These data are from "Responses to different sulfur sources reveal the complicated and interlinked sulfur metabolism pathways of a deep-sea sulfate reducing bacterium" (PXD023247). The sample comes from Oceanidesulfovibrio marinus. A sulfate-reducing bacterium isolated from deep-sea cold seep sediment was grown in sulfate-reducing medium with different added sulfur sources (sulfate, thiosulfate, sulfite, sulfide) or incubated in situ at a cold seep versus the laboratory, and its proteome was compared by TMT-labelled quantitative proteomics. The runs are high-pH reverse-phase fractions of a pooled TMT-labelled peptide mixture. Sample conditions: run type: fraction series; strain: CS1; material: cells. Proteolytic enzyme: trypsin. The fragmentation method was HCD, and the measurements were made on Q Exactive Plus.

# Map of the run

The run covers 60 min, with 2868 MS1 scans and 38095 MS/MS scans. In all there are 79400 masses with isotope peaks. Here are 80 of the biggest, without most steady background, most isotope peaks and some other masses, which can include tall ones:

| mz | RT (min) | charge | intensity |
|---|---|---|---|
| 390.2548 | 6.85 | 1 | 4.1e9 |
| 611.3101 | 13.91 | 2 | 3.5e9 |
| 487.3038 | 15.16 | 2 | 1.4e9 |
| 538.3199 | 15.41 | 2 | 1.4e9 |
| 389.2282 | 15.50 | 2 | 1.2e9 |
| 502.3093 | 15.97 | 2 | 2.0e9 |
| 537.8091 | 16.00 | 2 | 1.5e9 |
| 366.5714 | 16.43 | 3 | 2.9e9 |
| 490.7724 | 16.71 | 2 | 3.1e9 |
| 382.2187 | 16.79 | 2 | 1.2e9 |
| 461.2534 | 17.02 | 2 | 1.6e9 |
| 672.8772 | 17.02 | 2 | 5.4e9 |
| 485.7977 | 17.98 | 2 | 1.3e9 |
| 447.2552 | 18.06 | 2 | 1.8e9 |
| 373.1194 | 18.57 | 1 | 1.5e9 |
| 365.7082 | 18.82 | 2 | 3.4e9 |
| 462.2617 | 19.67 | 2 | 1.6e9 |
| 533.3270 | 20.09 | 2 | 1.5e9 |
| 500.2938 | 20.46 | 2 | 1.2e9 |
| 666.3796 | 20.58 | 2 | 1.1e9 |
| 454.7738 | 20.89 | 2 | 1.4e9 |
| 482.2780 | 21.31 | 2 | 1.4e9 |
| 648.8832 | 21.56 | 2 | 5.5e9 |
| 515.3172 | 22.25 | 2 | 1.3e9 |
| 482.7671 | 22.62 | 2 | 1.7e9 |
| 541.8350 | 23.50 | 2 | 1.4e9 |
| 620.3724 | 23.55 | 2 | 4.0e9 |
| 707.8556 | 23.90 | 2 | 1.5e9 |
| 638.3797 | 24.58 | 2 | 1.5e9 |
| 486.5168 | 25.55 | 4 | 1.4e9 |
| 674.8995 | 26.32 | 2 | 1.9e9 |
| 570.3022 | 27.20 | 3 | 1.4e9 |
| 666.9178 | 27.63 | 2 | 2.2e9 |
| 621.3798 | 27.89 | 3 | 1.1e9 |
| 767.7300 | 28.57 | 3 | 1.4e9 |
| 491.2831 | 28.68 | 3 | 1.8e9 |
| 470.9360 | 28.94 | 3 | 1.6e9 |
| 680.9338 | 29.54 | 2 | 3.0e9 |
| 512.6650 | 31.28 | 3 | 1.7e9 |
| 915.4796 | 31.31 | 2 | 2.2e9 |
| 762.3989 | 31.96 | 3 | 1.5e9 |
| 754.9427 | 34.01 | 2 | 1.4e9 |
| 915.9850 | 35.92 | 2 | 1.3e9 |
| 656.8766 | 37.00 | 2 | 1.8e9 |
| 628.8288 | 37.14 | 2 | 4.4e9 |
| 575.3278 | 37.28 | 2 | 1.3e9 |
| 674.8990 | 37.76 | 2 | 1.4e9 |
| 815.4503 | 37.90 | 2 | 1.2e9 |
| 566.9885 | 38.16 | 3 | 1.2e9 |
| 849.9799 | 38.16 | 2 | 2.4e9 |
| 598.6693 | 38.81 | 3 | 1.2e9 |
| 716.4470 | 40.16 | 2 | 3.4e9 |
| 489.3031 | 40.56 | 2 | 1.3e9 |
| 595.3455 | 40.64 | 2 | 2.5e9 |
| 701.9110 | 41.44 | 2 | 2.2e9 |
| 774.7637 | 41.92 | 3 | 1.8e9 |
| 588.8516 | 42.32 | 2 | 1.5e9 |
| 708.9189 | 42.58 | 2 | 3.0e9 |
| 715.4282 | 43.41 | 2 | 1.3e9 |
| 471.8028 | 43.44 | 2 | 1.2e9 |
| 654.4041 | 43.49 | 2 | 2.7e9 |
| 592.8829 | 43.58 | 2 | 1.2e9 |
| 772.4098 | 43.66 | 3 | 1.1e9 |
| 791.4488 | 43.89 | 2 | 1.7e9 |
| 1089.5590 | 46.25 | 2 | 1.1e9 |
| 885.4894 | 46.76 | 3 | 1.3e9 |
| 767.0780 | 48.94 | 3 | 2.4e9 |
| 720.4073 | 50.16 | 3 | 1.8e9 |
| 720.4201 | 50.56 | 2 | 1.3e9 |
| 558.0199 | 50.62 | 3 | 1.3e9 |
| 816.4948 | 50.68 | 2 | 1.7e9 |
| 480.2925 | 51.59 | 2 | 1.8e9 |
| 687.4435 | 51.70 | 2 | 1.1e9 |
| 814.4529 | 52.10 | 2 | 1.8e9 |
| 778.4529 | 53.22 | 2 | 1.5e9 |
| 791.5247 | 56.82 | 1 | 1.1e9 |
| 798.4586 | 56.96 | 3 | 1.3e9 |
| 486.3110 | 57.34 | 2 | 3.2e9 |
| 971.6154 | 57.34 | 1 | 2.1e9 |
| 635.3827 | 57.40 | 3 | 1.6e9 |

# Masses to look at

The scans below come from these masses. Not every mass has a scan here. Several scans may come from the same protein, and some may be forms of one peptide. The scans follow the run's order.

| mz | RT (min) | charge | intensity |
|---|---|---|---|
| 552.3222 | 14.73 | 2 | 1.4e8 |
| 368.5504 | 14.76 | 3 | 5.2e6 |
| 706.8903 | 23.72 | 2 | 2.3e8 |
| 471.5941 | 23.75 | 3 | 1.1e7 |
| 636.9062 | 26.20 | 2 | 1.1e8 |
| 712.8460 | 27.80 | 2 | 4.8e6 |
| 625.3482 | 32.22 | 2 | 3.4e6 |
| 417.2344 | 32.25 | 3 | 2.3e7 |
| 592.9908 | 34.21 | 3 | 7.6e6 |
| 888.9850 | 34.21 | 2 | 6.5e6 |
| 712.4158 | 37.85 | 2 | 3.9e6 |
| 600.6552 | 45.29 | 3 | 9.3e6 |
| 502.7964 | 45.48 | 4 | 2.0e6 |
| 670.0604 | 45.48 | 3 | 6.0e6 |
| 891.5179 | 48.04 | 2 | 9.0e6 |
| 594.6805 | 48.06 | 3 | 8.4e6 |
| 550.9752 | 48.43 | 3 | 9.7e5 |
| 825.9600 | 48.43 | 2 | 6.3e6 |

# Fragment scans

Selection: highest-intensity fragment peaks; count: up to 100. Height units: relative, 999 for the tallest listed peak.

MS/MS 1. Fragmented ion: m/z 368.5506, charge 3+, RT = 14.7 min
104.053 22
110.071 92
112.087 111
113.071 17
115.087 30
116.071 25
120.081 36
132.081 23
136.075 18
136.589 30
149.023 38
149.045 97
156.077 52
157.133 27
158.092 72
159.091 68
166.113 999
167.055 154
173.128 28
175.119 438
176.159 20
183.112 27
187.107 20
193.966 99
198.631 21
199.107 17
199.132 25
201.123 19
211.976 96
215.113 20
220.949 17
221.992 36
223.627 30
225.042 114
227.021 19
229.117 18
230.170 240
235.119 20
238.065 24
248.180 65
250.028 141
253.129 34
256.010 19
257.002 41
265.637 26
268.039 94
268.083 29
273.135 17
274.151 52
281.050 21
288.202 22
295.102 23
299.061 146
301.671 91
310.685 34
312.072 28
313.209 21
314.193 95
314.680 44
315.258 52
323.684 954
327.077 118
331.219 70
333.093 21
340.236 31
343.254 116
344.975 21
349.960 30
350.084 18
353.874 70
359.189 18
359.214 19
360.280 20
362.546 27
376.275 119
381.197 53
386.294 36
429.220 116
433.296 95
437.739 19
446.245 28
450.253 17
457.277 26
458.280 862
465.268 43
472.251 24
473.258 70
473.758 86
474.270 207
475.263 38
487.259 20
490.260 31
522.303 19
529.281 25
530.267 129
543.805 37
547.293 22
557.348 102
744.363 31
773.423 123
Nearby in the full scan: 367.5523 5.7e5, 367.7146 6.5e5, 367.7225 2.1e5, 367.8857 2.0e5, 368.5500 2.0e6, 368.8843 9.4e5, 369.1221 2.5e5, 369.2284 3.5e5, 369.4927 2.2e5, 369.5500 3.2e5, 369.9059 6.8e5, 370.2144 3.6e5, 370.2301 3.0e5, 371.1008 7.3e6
Likeliest peptide: [+229.1629]-IDVTDRR [confident]
From: histidine kinase (E8L03_18390, A0ABX6NKW9)
Identified fragments: 112.087 R-NH3 immonium; 158.092 y1-NH3; 166.113 y2(2+); 173.128 internal VT-CO; 175.119 y1; 183.112 internal VT-H2O; 201.123 internal VT; 215.113 y3-NH3(2+); 223.627 y3(2+); 230.170 whole tag; 265.637 y4-NH3(2+); 274.151 y4(2+); 313.209 y2-H2O; 314.193 y2-NH3; 314.680 y5-H2O(2+); 315.258 a1; 323.684 y5(2+); 331.219 y2; 343.254 b1; 362.546 prec-H2O(3+); 381.197 y6(2+); 429.220 y3-NH3; 446.245 y3; 458.280 b2; 465.268 b6(2+); 472.251 internal VTDR; 529.281 y4-H2O; 530.267 y4-NH3; 547.293 y4; 557.348 b3; 744.363 y6-NH3; 773.423 b5

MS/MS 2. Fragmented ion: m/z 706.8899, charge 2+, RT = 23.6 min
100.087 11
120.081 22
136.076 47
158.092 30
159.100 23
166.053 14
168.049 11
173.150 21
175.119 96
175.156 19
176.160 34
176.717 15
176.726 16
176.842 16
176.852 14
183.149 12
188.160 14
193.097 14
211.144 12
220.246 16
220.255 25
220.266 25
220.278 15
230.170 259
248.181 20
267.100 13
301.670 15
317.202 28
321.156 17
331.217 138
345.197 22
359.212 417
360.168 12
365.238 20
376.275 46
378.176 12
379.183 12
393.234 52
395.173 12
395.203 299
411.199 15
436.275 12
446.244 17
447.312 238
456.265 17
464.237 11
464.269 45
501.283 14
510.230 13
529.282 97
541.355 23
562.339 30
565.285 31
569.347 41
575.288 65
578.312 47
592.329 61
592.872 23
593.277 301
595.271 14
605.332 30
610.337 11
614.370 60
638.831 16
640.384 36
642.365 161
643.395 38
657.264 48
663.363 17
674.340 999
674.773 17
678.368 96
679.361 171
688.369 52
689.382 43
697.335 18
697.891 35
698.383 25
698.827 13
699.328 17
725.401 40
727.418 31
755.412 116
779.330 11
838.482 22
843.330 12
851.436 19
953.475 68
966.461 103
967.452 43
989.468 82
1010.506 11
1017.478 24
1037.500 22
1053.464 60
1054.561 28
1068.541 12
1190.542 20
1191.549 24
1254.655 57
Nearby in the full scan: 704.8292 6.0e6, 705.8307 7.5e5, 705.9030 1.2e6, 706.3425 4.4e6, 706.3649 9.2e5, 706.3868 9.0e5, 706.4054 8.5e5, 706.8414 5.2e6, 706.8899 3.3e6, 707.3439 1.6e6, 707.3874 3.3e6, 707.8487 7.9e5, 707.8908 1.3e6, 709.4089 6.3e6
Likeliest peptide: [+229.1629]-ESEIYDAK[+229.1629] [confident]
From: Aminodeoxychorismate lyase (E8L03_08820, A0ABX6NFM4)
Identified fragments: 136.076 Y immonium; 230.170 whole tag; 331.217 a1; 359.212 b1; 376.275 y1; 446.244 b2; 447.312 y2; 562.339 y3; 575.288 b3; 688.369 b4; 725.401 y4; 838.482 y5; 851.436 b5; 966.461 b6; 1037.500 b7; 1054.561 y7

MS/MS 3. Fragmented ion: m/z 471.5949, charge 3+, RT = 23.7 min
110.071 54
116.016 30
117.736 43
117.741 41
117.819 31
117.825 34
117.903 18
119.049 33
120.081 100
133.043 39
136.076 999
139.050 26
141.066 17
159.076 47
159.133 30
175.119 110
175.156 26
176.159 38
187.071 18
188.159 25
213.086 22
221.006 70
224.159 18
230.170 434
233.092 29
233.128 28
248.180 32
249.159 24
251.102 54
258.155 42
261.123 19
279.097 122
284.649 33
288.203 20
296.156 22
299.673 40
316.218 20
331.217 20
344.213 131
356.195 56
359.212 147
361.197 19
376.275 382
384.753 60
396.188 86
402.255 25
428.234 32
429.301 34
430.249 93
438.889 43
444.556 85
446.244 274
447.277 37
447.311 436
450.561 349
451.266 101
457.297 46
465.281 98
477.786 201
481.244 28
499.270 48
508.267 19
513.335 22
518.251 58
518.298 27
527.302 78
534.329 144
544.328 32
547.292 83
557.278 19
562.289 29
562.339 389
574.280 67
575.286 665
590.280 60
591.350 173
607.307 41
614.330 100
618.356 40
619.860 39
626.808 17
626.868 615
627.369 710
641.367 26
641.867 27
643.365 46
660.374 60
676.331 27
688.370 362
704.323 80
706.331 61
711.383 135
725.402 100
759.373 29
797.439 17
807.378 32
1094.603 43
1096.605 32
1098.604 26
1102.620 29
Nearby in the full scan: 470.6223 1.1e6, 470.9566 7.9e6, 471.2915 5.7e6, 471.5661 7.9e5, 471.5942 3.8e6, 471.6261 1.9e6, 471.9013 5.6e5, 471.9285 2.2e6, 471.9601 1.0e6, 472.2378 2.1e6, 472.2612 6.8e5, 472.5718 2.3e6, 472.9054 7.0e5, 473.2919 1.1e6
Same neutral mass as scan 2, in a different charge state and at about the same time. Recurring here: scan 2's b1, b2, b3, b4, y1, y2, y3 and y4.
Likeliest peptide: [+229.1629]-ESEIYDAK[+229.1629] [confident]
From: Aminodeoxychorismate lyase (E8L03_08820, A0ABX6NFM4)
Identified fragments: 136.076 Y immonium; 224.159 y2(2+); 230.170 whole tag; 331.217 a1; 359.212 b1; 376.275 y1; 428.234 b2-H2O; 429.301 y2-H2O; 446.244 b2; 447.311 y2; 544.328 y3-H2O; 547.292 a3; 557.278 b3-H2O; 562.339 y3; 575.286 b3; 660.374 a4; 688.370 b4; 725.402 y4
Likely co-fragmented peptide: [+229.1629]-EAC[+57.0215]NPYYLR, charge 3, m/z 472.24; its peaks: 175.119 y1; 288.203 y2; 430.249 b2; 451.266 y3; 590.280 b3; 614.330 y4; 704.323 b4; 711.383 y5

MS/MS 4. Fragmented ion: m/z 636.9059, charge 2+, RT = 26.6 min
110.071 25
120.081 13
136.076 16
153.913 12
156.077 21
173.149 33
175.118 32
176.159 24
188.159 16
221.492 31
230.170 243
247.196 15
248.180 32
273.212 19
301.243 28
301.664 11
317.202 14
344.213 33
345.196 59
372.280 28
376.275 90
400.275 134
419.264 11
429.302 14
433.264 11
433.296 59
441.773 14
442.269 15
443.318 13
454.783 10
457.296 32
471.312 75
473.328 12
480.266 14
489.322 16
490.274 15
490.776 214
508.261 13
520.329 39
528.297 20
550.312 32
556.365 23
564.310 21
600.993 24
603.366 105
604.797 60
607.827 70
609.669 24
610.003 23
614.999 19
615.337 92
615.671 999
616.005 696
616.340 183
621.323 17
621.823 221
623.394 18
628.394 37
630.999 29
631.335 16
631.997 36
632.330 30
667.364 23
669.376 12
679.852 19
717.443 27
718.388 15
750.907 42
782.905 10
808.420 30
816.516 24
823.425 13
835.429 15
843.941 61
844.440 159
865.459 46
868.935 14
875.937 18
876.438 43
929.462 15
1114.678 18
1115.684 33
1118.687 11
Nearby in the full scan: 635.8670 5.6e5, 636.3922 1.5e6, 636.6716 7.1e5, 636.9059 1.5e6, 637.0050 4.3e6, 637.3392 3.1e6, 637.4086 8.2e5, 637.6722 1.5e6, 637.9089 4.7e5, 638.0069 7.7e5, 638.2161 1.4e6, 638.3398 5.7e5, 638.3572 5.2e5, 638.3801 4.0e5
Likeliest peptide: [+229.1629]-NIVGNAVK[+229.1629] [doubtful] or [+229.1629]-NLVGNAVK[+229.1629] [doubtful]
From: histidine kinase (E8L03_18390, A0ABX6NKW9), if the peptide is right
Identified fragments for the first candidate: 230.170 whole tag; 344.213 b1; 376.275 y1; 429.302 a2; 457.296 b2; 556.365 b3; 628.394 prec-NH3(2+); 717.443 y5; 816.516 y6

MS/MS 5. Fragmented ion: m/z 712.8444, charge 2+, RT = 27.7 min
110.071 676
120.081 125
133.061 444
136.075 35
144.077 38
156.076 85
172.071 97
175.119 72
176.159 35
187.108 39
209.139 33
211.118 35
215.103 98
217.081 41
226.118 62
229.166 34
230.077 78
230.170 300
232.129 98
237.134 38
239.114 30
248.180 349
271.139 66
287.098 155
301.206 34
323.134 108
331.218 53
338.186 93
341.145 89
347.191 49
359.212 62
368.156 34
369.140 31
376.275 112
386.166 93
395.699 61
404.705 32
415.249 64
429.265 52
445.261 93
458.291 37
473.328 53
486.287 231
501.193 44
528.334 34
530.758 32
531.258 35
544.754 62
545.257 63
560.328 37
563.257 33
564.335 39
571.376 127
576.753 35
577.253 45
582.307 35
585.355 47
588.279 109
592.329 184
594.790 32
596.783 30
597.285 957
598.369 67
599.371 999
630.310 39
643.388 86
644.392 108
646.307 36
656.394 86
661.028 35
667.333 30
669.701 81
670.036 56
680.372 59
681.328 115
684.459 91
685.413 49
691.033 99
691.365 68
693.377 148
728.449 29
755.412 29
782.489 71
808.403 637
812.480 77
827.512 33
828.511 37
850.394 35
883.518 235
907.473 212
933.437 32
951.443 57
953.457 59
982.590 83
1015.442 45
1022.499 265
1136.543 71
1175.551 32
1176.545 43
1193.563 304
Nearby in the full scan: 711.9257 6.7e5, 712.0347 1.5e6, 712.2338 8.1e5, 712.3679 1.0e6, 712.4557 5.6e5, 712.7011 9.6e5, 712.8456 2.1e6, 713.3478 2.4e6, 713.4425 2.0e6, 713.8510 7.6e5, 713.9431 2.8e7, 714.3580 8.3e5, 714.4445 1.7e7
Likeliest peptide: unknown

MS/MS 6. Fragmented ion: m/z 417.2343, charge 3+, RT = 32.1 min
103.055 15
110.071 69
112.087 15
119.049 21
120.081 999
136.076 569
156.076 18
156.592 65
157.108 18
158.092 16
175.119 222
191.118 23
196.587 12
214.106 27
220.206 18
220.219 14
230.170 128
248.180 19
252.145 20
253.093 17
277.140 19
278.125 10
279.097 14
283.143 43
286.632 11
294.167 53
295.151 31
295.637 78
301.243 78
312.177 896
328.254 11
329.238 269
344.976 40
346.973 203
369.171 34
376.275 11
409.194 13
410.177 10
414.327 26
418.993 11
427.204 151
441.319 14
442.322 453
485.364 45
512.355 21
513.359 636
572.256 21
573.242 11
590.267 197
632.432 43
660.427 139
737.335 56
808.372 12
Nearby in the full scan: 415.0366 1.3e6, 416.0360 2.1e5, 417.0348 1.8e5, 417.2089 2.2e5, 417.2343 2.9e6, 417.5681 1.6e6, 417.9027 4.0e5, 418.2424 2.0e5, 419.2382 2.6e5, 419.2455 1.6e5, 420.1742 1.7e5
Likeliest peptide: [+229.1629]-VLAFYDHR [confident]
From: Aminodeoxychorismate lyase (E8L03_08820, A0ABX6NFM4)
Identified fragments: 110.071 H immonium; 112.087 R-NH3 immonium; 120.081 F immonium; 136.076 Y immonium; 156.592 y2(2+); 157.108 y1-H2O; 158.092 y1-NH3; 175.119 y1; 214.106 y3(2+); 230.170 whole tag; 253.093 internal DH; 279.097 internal YD; 286.632 y4-H2O(2+); 294.167 y2-H2O; 295.151 y2-NH3; 295.637 y4(2+); 301.243 a1; 312.177 y2; 329.238 b1; 369.171 y5(2+); 409.194 y3-H2O; 410.177 y3-NH3; 414.327 a2; 427.204 y3; 442.322 b2; 485.364 a3; 513.359 b3; 572.256 y4-H2O; 573.242 y4-NH3; 590.267 y4; 632.432 a4; 660.427 b4; 737.335 y5; 808.372 y6

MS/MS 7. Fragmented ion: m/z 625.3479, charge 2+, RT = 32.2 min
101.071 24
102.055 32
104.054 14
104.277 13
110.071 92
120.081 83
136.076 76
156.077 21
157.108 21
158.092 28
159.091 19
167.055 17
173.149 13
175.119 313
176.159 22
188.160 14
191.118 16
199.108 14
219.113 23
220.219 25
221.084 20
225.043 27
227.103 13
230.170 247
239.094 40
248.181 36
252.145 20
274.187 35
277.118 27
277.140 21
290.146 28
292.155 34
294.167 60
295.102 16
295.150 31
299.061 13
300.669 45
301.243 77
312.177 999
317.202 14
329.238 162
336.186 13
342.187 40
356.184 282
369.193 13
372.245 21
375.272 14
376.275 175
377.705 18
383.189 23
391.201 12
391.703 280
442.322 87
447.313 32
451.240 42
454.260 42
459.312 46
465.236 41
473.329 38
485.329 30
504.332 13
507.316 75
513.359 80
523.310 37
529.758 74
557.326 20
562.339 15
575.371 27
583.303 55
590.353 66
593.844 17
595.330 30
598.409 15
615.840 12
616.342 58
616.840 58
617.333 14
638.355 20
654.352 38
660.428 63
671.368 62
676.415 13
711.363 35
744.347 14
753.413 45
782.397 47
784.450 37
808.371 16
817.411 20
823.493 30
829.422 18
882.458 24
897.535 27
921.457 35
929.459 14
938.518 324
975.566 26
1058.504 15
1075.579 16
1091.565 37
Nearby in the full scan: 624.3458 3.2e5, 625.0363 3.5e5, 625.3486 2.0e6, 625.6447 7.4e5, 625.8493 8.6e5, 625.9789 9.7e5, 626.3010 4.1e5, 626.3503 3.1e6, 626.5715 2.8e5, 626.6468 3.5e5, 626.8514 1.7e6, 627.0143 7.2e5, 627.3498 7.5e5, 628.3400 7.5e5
Same neutral mass as scan 6, at another charge and at about the same time. Recurring here: that scan's b1, b2, b3, b4, y1, y2 and y6.
Likeliest peptide: [+229.1629]-VLAFYDHR [confident]
From: Aminodeoxychorismate lyase (E8L03_08820, A0ABX6NFM4)
Identified fragments: 110.071 H immonium; 120.081 F immonium; 136.076 Y immonium; 157.108 y1-H2O; 158.092 y1-NH3; 175.119 y1; 191.118 internal AF-CO; 219.113 internal AF; 230.170 whole tag; 294.167 y2-H2O; 295.150 y2-NH3; 301.243 a1; 312.177 y2; 329.238 b1; 442.322 b2; 513.359 b3; 616.342 prec-H2O(2+); 616.840 prec-NH3(2+); 660.428 b4; 808.371 y6; 823.493 b5; 921.457 y7; 938.518 b6; 1075.579 b7
Likely co-fragmented peptide: [+229.1629]-SHEQAFEYM[+15.9949]MK[+229.1629], charge 3, m/z 625.64; its peaks: 376.275 y1; 454.260 b2; 507.316 y2; 583.303 b3; 654.352 y3; 711.363 b4; 782.397 b5; 817.411 y4; 1058.504 b7

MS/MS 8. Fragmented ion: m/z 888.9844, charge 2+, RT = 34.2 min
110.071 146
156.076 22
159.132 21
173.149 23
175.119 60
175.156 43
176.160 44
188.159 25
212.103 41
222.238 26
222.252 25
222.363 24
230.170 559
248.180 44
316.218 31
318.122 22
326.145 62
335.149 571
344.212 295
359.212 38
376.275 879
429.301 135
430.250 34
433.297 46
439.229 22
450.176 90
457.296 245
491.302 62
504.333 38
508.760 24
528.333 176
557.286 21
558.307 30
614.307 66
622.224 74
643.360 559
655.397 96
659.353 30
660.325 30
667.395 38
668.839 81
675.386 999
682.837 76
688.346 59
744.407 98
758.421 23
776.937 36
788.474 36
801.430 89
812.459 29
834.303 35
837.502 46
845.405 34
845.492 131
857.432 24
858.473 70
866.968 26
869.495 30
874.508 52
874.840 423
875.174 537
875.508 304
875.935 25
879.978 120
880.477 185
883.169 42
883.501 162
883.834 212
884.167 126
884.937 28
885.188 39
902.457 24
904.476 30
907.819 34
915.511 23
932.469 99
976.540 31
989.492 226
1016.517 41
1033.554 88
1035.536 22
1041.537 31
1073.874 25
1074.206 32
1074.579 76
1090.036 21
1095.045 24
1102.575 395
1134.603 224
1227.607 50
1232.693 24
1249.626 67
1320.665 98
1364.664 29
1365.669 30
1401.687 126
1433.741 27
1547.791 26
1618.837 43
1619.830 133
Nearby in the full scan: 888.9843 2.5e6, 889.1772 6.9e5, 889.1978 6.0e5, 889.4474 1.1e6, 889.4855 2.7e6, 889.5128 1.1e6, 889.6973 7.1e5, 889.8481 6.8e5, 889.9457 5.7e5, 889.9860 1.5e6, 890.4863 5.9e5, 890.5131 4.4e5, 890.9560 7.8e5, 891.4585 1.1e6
Likeliest peptide: [+229.1629]-NIADTGMGIPSDK[+229.1629] [confident]
From: histidine kinase (E8L03_18390, A0ABX6NKW9)
Identified fragments: 230.170 whole tag; 316.218 a1; 344.212 b1; 376.275 y1; 429.301 a2; 457.296 b2; 491.302 y2; 528.333 b3; 643.360 b4; 675.386 y4; 744.407 b5; 788.474 y5; 801.430 b6; 845.492 y6; 879.978 prec-H2O(2+); 880.477 prec-H2O(2+) iso1; 904.476 a7; 932.469 b7; 976.540 y7; 989.492 b8; 1033.554 y8; 1074.579 a9; 1102.575 b9; 1134.603 y9; 1249.626 y10; 1320.665 y11; 1401.687 b12; 1433.741 y12

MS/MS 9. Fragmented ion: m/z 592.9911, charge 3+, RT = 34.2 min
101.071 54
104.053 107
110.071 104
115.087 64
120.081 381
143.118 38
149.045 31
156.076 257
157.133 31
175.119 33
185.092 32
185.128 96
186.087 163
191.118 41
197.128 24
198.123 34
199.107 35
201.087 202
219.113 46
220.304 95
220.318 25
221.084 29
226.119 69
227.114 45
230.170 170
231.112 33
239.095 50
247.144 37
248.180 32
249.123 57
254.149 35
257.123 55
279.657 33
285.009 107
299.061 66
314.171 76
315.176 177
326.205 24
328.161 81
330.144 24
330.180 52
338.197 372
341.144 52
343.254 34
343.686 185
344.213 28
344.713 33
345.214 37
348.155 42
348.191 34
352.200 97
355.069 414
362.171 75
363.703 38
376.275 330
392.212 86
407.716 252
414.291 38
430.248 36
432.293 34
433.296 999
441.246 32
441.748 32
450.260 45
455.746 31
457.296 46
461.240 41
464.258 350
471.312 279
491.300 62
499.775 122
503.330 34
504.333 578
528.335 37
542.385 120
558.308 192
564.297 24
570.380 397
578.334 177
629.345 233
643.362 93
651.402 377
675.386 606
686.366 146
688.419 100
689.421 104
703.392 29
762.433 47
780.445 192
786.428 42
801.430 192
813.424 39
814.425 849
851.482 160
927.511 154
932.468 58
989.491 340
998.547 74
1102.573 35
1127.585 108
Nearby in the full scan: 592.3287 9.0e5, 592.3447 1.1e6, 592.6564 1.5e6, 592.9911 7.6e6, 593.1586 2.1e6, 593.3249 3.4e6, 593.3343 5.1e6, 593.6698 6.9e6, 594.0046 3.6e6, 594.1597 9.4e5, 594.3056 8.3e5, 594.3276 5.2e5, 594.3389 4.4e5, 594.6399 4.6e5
The same neutral mass as scan 8, in a different charge state and at about the same time. Recurring here: scan 8's b4, b6, b7, b8, b9, y1, y2 and y4.
Likeliest peptide: [+229.1629]-NIADTGMGIPSDK[+229.1629] [confident]
From: histidine kinase (E8L03_18390, A0ABX6NKW9)
Identified fragments: 104.053 M immonium; 230.170 whole tag; 338.197 y4(2+); 344.213 b1; 376.275 y1; 457.296 b2; 491.300 y2; 528.335 b3; 578.334 y3; 643.362 b4; 675.386 y4; 801.430 b6; 932.468 b7; 989.491 b8; 1102.573 b9

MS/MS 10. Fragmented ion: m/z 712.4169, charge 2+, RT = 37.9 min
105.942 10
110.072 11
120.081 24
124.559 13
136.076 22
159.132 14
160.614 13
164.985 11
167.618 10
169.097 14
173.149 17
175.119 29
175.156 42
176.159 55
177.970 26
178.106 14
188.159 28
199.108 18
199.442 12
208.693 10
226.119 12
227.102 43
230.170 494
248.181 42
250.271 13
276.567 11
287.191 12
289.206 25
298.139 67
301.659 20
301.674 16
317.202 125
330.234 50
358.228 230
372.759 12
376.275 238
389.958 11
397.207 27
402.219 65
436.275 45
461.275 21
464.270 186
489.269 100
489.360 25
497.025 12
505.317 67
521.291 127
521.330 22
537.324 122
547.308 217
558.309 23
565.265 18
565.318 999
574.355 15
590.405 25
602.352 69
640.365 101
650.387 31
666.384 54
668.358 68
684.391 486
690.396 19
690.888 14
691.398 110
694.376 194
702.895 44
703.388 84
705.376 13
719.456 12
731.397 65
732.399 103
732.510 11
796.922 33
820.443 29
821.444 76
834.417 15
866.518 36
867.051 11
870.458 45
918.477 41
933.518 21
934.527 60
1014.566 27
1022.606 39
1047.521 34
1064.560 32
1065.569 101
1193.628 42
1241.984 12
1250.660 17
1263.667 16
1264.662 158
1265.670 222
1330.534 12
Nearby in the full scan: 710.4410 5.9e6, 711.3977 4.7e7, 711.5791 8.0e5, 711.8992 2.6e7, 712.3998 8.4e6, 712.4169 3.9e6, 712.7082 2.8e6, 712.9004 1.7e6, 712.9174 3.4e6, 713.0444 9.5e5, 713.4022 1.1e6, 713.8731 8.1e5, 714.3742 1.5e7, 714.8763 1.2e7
Likeliest peptide: [+229.1629]-GDGVFETLK[+229.1629] [fairly confident]
From: Aminodeoxychorismate lyase (E8L03_08820, A0ABX6NFM4)
Identified fragments: 120.081 F immonium; 230.170 whole tag; 287.191 b1; 376.275 y1; 402.219 b2; 489.360 y2; 558.309 b4; 590.405 y3; 705.376 b5; 719.456 y4; 834.417 b6; 866.518 y5; 1022.606 y7
Likely co-fragmented peptide: [+229.1629]-QMLEWEK[+229.1629], charge 2, m/z 711.40; its peaks: 489.269 b2; 505.317 y2; 602.352 b3; 691.398 y3; 731.397 b4; 820.443 y4; 933.518 y5; 1064.560 y6

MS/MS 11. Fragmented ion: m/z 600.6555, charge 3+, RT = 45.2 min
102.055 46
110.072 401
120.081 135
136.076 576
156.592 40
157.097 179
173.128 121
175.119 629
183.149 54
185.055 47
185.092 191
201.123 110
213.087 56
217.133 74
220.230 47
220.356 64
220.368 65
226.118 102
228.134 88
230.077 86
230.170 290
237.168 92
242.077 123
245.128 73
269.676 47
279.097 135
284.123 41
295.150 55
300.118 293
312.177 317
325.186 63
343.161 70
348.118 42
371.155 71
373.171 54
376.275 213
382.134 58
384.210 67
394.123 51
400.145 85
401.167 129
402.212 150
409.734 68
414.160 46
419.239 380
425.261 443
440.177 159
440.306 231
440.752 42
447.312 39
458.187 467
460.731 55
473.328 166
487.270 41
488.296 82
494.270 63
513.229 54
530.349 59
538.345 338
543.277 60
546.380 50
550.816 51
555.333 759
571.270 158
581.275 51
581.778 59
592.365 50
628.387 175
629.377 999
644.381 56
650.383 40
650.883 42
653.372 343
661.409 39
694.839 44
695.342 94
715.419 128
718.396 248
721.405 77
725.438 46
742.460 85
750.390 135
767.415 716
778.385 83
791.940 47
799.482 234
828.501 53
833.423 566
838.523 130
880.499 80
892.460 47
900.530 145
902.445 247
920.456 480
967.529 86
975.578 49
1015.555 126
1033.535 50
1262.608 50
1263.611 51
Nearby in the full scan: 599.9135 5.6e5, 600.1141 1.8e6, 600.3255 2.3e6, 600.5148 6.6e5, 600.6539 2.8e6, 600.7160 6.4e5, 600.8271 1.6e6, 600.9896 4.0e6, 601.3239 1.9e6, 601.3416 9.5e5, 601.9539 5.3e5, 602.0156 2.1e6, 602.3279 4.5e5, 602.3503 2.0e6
Likeliest peptide: [+229.1629]-PIDYDSLNDILHR [confident]
From: histidine kinase (E8L03_18390, A0ABX6NKW9)
Identified fragments: 110.072 H immonium; 136.076 Y immonium; 156.592 y2(2+); 173.128 internal SL-CO; 175.119 y1; 201.123 internal SL; 228.134 internal LN; 230.077 internal ND; 230.170 whole tag; 269.676 y4(2+); 279.097 internal DY; 295.150 y2-NH3; 312.177 y2; 343.161 internal LND; 384.210 y6(2+); 394.123 internal DYD; 425.261 y3; 440.306 b2; 440.752 y7(2+); 538.345 y4; 555.333 b3; 653.372 y5; 718.396 b4; 750.390 y6-NH3; 767.415 y6; 833.423 b5; 880.499 y7; 892.460 a6; 902.445 b6-H2O; 920.456 b6; 967.529 y8; 1033.535 b7; 1262.608 b9; 1263.611 b9 iso1

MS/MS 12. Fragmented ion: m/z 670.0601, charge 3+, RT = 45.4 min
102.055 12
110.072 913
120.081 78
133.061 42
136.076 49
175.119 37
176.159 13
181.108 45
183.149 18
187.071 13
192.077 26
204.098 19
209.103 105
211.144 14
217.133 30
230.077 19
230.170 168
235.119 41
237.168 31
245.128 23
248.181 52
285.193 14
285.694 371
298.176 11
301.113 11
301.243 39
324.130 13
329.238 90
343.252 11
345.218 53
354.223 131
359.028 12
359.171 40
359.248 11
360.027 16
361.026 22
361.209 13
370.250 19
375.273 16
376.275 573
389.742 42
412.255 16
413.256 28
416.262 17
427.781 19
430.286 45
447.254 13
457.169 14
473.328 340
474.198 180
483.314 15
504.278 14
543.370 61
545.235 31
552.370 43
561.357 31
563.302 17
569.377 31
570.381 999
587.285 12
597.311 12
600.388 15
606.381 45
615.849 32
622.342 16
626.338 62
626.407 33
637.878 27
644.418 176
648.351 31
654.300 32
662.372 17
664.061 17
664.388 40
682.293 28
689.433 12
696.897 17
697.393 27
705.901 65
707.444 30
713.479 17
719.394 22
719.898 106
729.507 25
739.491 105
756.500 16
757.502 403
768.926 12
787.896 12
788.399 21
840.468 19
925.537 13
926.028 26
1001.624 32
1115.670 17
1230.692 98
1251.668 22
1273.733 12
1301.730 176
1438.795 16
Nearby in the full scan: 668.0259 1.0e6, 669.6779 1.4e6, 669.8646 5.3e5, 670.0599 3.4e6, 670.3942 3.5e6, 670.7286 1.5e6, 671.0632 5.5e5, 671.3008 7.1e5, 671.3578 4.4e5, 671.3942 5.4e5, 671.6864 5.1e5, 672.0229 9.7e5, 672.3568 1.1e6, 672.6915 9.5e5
Likeliest peptide: [+229.1629]-VTLTLPFNDAHPPK[+229.1629] [confident]
From: histidine kinase (E8L03_18390, A0ABX6NKW9)
Identified fragments: 110.072 H immonium; 120.081 F immonium; 181.108 internal AH-CO; 183.149 internal LP-CO; 187.071 internal DA; 209.103 internal AH; 211.144 internal LP; 217.133 internal PF-CO; 230.077 internal ND; 230.170 whole tag; 235.119 internal HP; 237.168 y2(2+); 245.128 internal PF; 285.694 y3(2+); 301.113 internal NDA; 301.243 a1; 324.130 internal DAH; 329.238 b1; 354.223 y4(2+); 359.171 internal PFN; 359.248 y1-NH3; 376.275 y1; 389.742 y5(2+); 430.286 b2; 447.254 y6(2+); 473.328 y2; 474.198 internal PFND; 504.278 y7(2+); 543.370 b3; 545.235 internal PFNDA; 552.370 y3-H2O; 570.381 y3; 626.338 y9(2+); 626.407 b4-H2O; 644.418 b4; 664.061 prec-H2O(3+); 664.388 prec-NH3(3+); 682.293 internal PFNDAH; 689.433 y4-H2O; 707.444 y4; 719.898 b11(2+); 729.507 a5; 739.491 b5-H2O; 757.502 b5; 840.468 y13(2+); 1001.624 b7; 1115.670 b8; 1230.692 b9; 1251.668 y9; 1273.733 a10; 1301.730 b10; 1438.795 b11

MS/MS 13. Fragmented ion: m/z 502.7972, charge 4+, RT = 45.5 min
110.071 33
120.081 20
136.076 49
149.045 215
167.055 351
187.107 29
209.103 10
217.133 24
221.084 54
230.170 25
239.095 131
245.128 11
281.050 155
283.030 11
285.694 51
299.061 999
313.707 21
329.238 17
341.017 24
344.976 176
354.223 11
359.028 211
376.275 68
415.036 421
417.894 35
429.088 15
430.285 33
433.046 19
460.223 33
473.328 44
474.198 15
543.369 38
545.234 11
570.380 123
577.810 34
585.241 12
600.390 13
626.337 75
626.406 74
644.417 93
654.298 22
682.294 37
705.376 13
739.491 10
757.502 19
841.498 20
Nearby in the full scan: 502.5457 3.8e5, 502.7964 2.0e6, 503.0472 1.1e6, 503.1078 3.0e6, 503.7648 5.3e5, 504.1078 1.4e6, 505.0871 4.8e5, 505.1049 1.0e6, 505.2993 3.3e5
Same neutral mass as scan 12, in a different charge state and at about the same time. Shared peaks include that scan's b4, b5, y1, y2, y3, y3(2+), y4(2+) and y9(2+).
Likeliest peptide: [+229.1629]-VTLTLPFNDAHPPK[+229.1629] [confident]
From: histidine kinase (E8L03_18390, A0ABX6NKW9)
Identified fragments: 110.071 H immonium; 120.081 F immonium; 230.170 whole tag; 285.694 y3(2+); 329.238 b1; 354.223 y4(2+); 376.275 y1; 417.894 y9(3+); 430.285 b2; 473.328 y2; 543.369 b3; 570.380 y3; 577.810 y8(2+); 626.337 y9(2+); 626.406 b4-H2O; 644.417 b4; 739.491 b5-H2O; 757.502 b5

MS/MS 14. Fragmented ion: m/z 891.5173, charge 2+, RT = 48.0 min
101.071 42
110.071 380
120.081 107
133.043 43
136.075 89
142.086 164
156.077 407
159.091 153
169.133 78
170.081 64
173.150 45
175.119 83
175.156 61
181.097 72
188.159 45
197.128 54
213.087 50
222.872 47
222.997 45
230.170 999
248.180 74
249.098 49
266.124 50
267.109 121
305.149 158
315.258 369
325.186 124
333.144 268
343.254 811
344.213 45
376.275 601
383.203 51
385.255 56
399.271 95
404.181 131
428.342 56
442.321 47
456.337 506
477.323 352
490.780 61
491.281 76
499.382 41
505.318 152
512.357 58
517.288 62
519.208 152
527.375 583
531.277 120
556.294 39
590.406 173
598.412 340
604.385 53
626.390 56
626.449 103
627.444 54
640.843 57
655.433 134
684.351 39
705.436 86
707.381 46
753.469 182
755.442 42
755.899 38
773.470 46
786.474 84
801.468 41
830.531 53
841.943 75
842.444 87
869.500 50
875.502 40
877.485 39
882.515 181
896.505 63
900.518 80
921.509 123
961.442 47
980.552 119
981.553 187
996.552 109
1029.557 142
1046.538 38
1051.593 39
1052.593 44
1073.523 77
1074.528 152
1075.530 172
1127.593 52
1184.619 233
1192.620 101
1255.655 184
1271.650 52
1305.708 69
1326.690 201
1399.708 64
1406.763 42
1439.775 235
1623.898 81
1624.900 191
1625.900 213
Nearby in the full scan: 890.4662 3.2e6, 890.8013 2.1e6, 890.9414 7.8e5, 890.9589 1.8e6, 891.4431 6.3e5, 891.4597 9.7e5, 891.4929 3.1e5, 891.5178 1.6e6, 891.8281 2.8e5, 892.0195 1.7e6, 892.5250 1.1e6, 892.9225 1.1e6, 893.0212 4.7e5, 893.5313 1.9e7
Likeliest peptide: [+229.1629]-ILAAGMNEYLTK[+229.1629] [confident]
From: histidine kinase (E8L03_18390, A0ABX6NKW9)
Identified fragments: 136.075 Y immonium; 230.170 whole tag; 315.258 a1; 343.254 b1; 376.275 y1; 428.342 a2; 456.337 b2; 477.323 y2; 499.382 a3; 527.375 b3; 590.406 y3; 598.412 b4; 655.433 b5; 753.469 y4; 786.474 b6; 882.515 y5; 900.518 b7; 996.552 y6; 1029.557 b8; 1127.593 y7; 1184.619 y8; 1192.620 b9; 1255.655 y9; 1305.708 b10; 1326.690 y10; 1406.763 b11; 1439.775 y11

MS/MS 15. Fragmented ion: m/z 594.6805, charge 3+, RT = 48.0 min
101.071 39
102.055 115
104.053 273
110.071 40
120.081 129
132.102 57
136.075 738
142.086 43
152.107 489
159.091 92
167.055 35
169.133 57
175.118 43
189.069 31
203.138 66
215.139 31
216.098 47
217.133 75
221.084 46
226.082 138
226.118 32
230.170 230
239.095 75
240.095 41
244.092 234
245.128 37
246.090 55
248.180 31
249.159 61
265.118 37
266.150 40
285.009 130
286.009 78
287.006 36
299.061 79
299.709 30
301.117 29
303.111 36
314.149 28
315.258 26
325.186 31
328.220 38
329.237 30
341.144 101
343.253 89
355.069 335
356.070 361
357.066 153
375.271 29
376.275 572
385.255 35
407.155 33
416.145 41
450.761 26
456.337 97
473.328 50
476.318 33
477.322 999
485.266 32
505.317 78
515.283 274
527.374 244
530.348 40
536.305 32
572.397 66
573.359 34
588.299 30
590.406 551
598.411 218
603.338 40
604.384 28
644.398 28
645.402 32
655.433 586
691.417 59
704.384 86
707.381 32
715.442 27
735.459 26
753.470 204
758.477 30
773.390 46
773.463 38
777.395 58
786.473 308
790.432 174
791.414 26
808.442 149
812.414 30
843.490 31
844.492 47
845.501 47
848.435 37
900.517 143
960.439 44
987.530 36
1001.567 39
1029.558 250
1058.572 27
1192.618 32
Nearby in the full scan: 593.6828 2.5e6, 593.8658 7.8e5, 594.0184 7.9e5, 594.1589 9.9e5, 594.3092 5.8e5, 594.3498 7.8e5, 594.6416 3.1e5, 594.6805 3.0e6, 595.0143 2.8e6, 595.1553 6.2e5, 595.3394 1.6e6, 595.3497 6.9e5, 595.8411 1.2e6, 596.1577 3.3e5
The same neutral mass as scan 14, in a different charge state and at about the same time. Recurring here: that scan's b6, b7, b8, b9, y1, y2, y3 and y4.
Likeliest peptide: [+229.1629]-ILAAGMNEYLTK[+229.1629] [confident]
From: histidine kinase (E8L03_18390, A0ABX6NKW9)
Identified fragments: 102.055 E immonium; 104.053 M immonium; 136.075 Y immonium; 189.069 internal GM; 215.139 internal LT; 216.098 internal NE-CO; 226.082 internal NE-H2O; 230.170 whole tag; 244.092 internal NE; 246.090 internal MN; 303.111 internal GMN; 315.258 a1; 343.253 b1; 376.275 y1; 407.155 internal NEY; 456.337 b2; 477.322 y2; 527.374 b3; 572.397 y3-H2O; 590.406 y3; 598.411 b4; 655.433 b5; 735.459 y4-H2O; 753.470 y4; 758.477 a6; 786.473 b6; 900.517 b7; 1001.567 a8; 1029.558 b8; 1192.618 b9

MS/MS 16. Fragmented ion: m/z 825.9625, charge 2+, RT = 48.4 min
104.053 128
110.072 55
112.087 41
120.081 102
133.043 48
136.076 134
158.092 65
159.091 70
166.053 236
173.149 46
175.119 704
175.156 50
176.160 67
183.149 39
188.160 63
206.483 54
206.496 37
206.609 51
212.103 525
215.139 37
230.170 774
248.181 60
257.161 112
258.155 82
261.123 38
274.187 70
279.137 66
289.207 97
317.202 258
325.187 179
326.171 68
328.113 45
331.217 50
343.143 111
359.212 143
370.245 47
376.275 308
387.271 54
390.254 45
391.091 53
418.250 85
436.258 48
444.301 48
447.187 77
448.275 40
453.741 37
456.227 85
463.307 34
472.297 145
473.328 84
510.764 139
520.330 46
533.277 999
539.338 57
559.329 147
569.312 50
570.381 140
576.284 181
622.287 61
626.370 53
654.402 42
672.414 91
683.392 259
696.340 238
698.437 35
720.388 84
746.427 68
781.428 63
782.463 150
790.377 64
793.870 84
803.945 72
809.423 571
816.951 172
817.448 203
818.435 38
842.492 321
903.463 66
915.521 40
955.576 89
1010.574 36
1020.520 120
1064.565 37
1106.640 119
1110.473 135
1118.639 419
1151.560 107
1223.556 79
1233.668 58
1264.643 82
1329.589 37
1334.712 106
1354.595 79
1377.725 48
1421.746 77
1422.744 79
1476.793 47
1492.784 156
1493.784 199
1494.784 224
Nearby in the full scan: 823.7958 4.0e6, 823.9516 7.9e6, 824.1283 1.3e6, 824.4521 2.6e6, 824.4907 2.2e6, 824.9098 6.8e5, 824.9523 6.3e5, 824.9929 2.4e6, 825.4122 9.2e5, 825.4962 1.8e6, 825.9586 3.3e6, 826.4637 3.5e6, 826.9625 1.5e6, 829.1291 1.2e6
Likeliest peptide: [+229.1629]-STDYLPNMLIVR [confident]
From: Aminodeoxychorismate lyase (E8L03_08820, A0ABX6NFM4)
Identified fragments: 104.053 M immonium; 112.087 R-NH3 immonium; 136.076 Y immonium; 158.092 y1-NH3; 175.119 y1; 212.103 internal PN; 230.170 whole tag; 257.161 y2-NH3; 274.187 y2; 289.207 a1; 317.202 b1; 325.187 internal LPN; 343.143 internal PNM; 370.245 y3-NH3; 387.271 y3; 390.254 a2; 418.250 b2; 456.227 internal LPNM; 533.277 b3; 569.312 internal PNMLI; 696.340 b4; 781.428 a5; 809.423 b5; 816.951 prec-H2O(2+); 817.448 prec-NH3(2+); 842.492 y7; 955.576 y8; 1020.520 b7; 1118.639 y9; 1151.560 b8; 1233.668 y10; 1264.643 b9; 1334.712 y11; 1377.725 b10; 1476.793 b11

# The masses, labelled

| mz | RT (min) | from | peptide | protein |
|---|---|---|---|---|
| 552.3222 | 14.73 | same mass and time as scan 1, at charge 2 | [+229.1629]-IDVTDRR | histidine kinase (A0ABX6NKW9) |
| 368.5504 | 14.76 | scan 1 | [+229.1629]-IDVTDRR | histidine kinase (A0ABX6NKW9) |
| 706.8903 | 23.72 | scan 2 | [+229.1629]-ESEIYDAK[+229.1629] | Aminodeoxychorismate lyase (A0ABX6NFM4) |
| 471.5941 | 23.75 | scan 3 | [+229.1629]-ESEIYDAK[+229.1629] | Aminodeoxychorismate lyase (A0ABX6NFM4) |
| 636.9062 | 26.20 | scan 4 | [+229.1629]-NIVGNAVK[+229.1629] (only a guess) | histidine kinase (A0ABX6NKW9), if the peptide is right |
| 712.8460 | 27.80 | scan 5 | unknown | - |
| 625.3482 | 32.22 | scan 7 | [+229.1629]-VLAFYDHR | Aminodeoxychorismate lyase (A0ABX6NFM4) |
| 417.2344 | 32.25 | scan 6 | [+229.1629]-VLAFYDHR | Aminodeoxychorismate lyase (A0ABX6NFM4) |
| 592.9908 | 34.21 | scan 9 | [+229.1629]-NIADTGMGIPSDK[+229.1629] | histidine kinase (A0ABX6NKW9) |
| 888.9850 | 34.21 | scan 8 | [+229.1629]-NIADTGMGIPSDK[+229.1629] | histidine kinase (A0ABX6NKW9) |
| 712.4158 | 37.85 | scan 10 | [+229.1629]-GDGVFETLK[+229.1629] | Aminodeoxychorismate lyase (A0ABX6NFM4) |
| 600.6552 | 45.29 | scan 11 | [+229.1629]-PIDYDSLNDILHR | histidine kinase (A0ABX6NKW9) |
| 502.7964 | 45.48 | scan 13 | [+229.1629]-VTLTLPFNDAHPPK[+229.1629] | histidine kinase (A0ABX6NKW9) |
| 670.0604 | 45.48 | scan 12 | [+229.1629]-VTLTLPFNDAHPPK[+229.1629] | histidine kinase (A0ABX6NKW9) |
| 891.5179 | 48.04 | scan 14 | [+229.1629]-ILAAGMNEYLTK[+229.1629] | histidine kinase (A0ABX6NKW9) |
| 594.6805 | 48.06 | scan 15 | [+229.1629]-ILAAGMNEYLTK[+229.1629] | histidine kinase (A0ABX6NKW9) |
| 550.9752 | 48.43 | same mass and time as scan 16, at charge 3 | [+229.1629]-STDYLPNMLIVR | Aminodeoxychorismate lyase (A0ABX6NFM4) |
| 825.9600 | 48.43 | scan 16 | [+229.1629]-STDYLPNMLIVR | Aminodeoxychorismate lyase (A0ABX6NFM4) |

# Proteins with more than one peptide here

- Scans 1, 8, 9, 11, 12, 13, 14 and 15: 5 peptides of histidine kinase (E8L03_18390, A0ABX6NKW9). These scans cover residues 191-197, 373-385, 437-450 and 558-582 of its 587 residues. Scan 4 may belong here too.
- Scans 2, 3, 6, 7, 10 and 16: 4 peptides of Aminodeoxychorismate lyase (E8L03_08820, A0ABX6NFM4). These scans cover residues 26-33, 56-64, 177-188 and 258-265 of its 316 residues.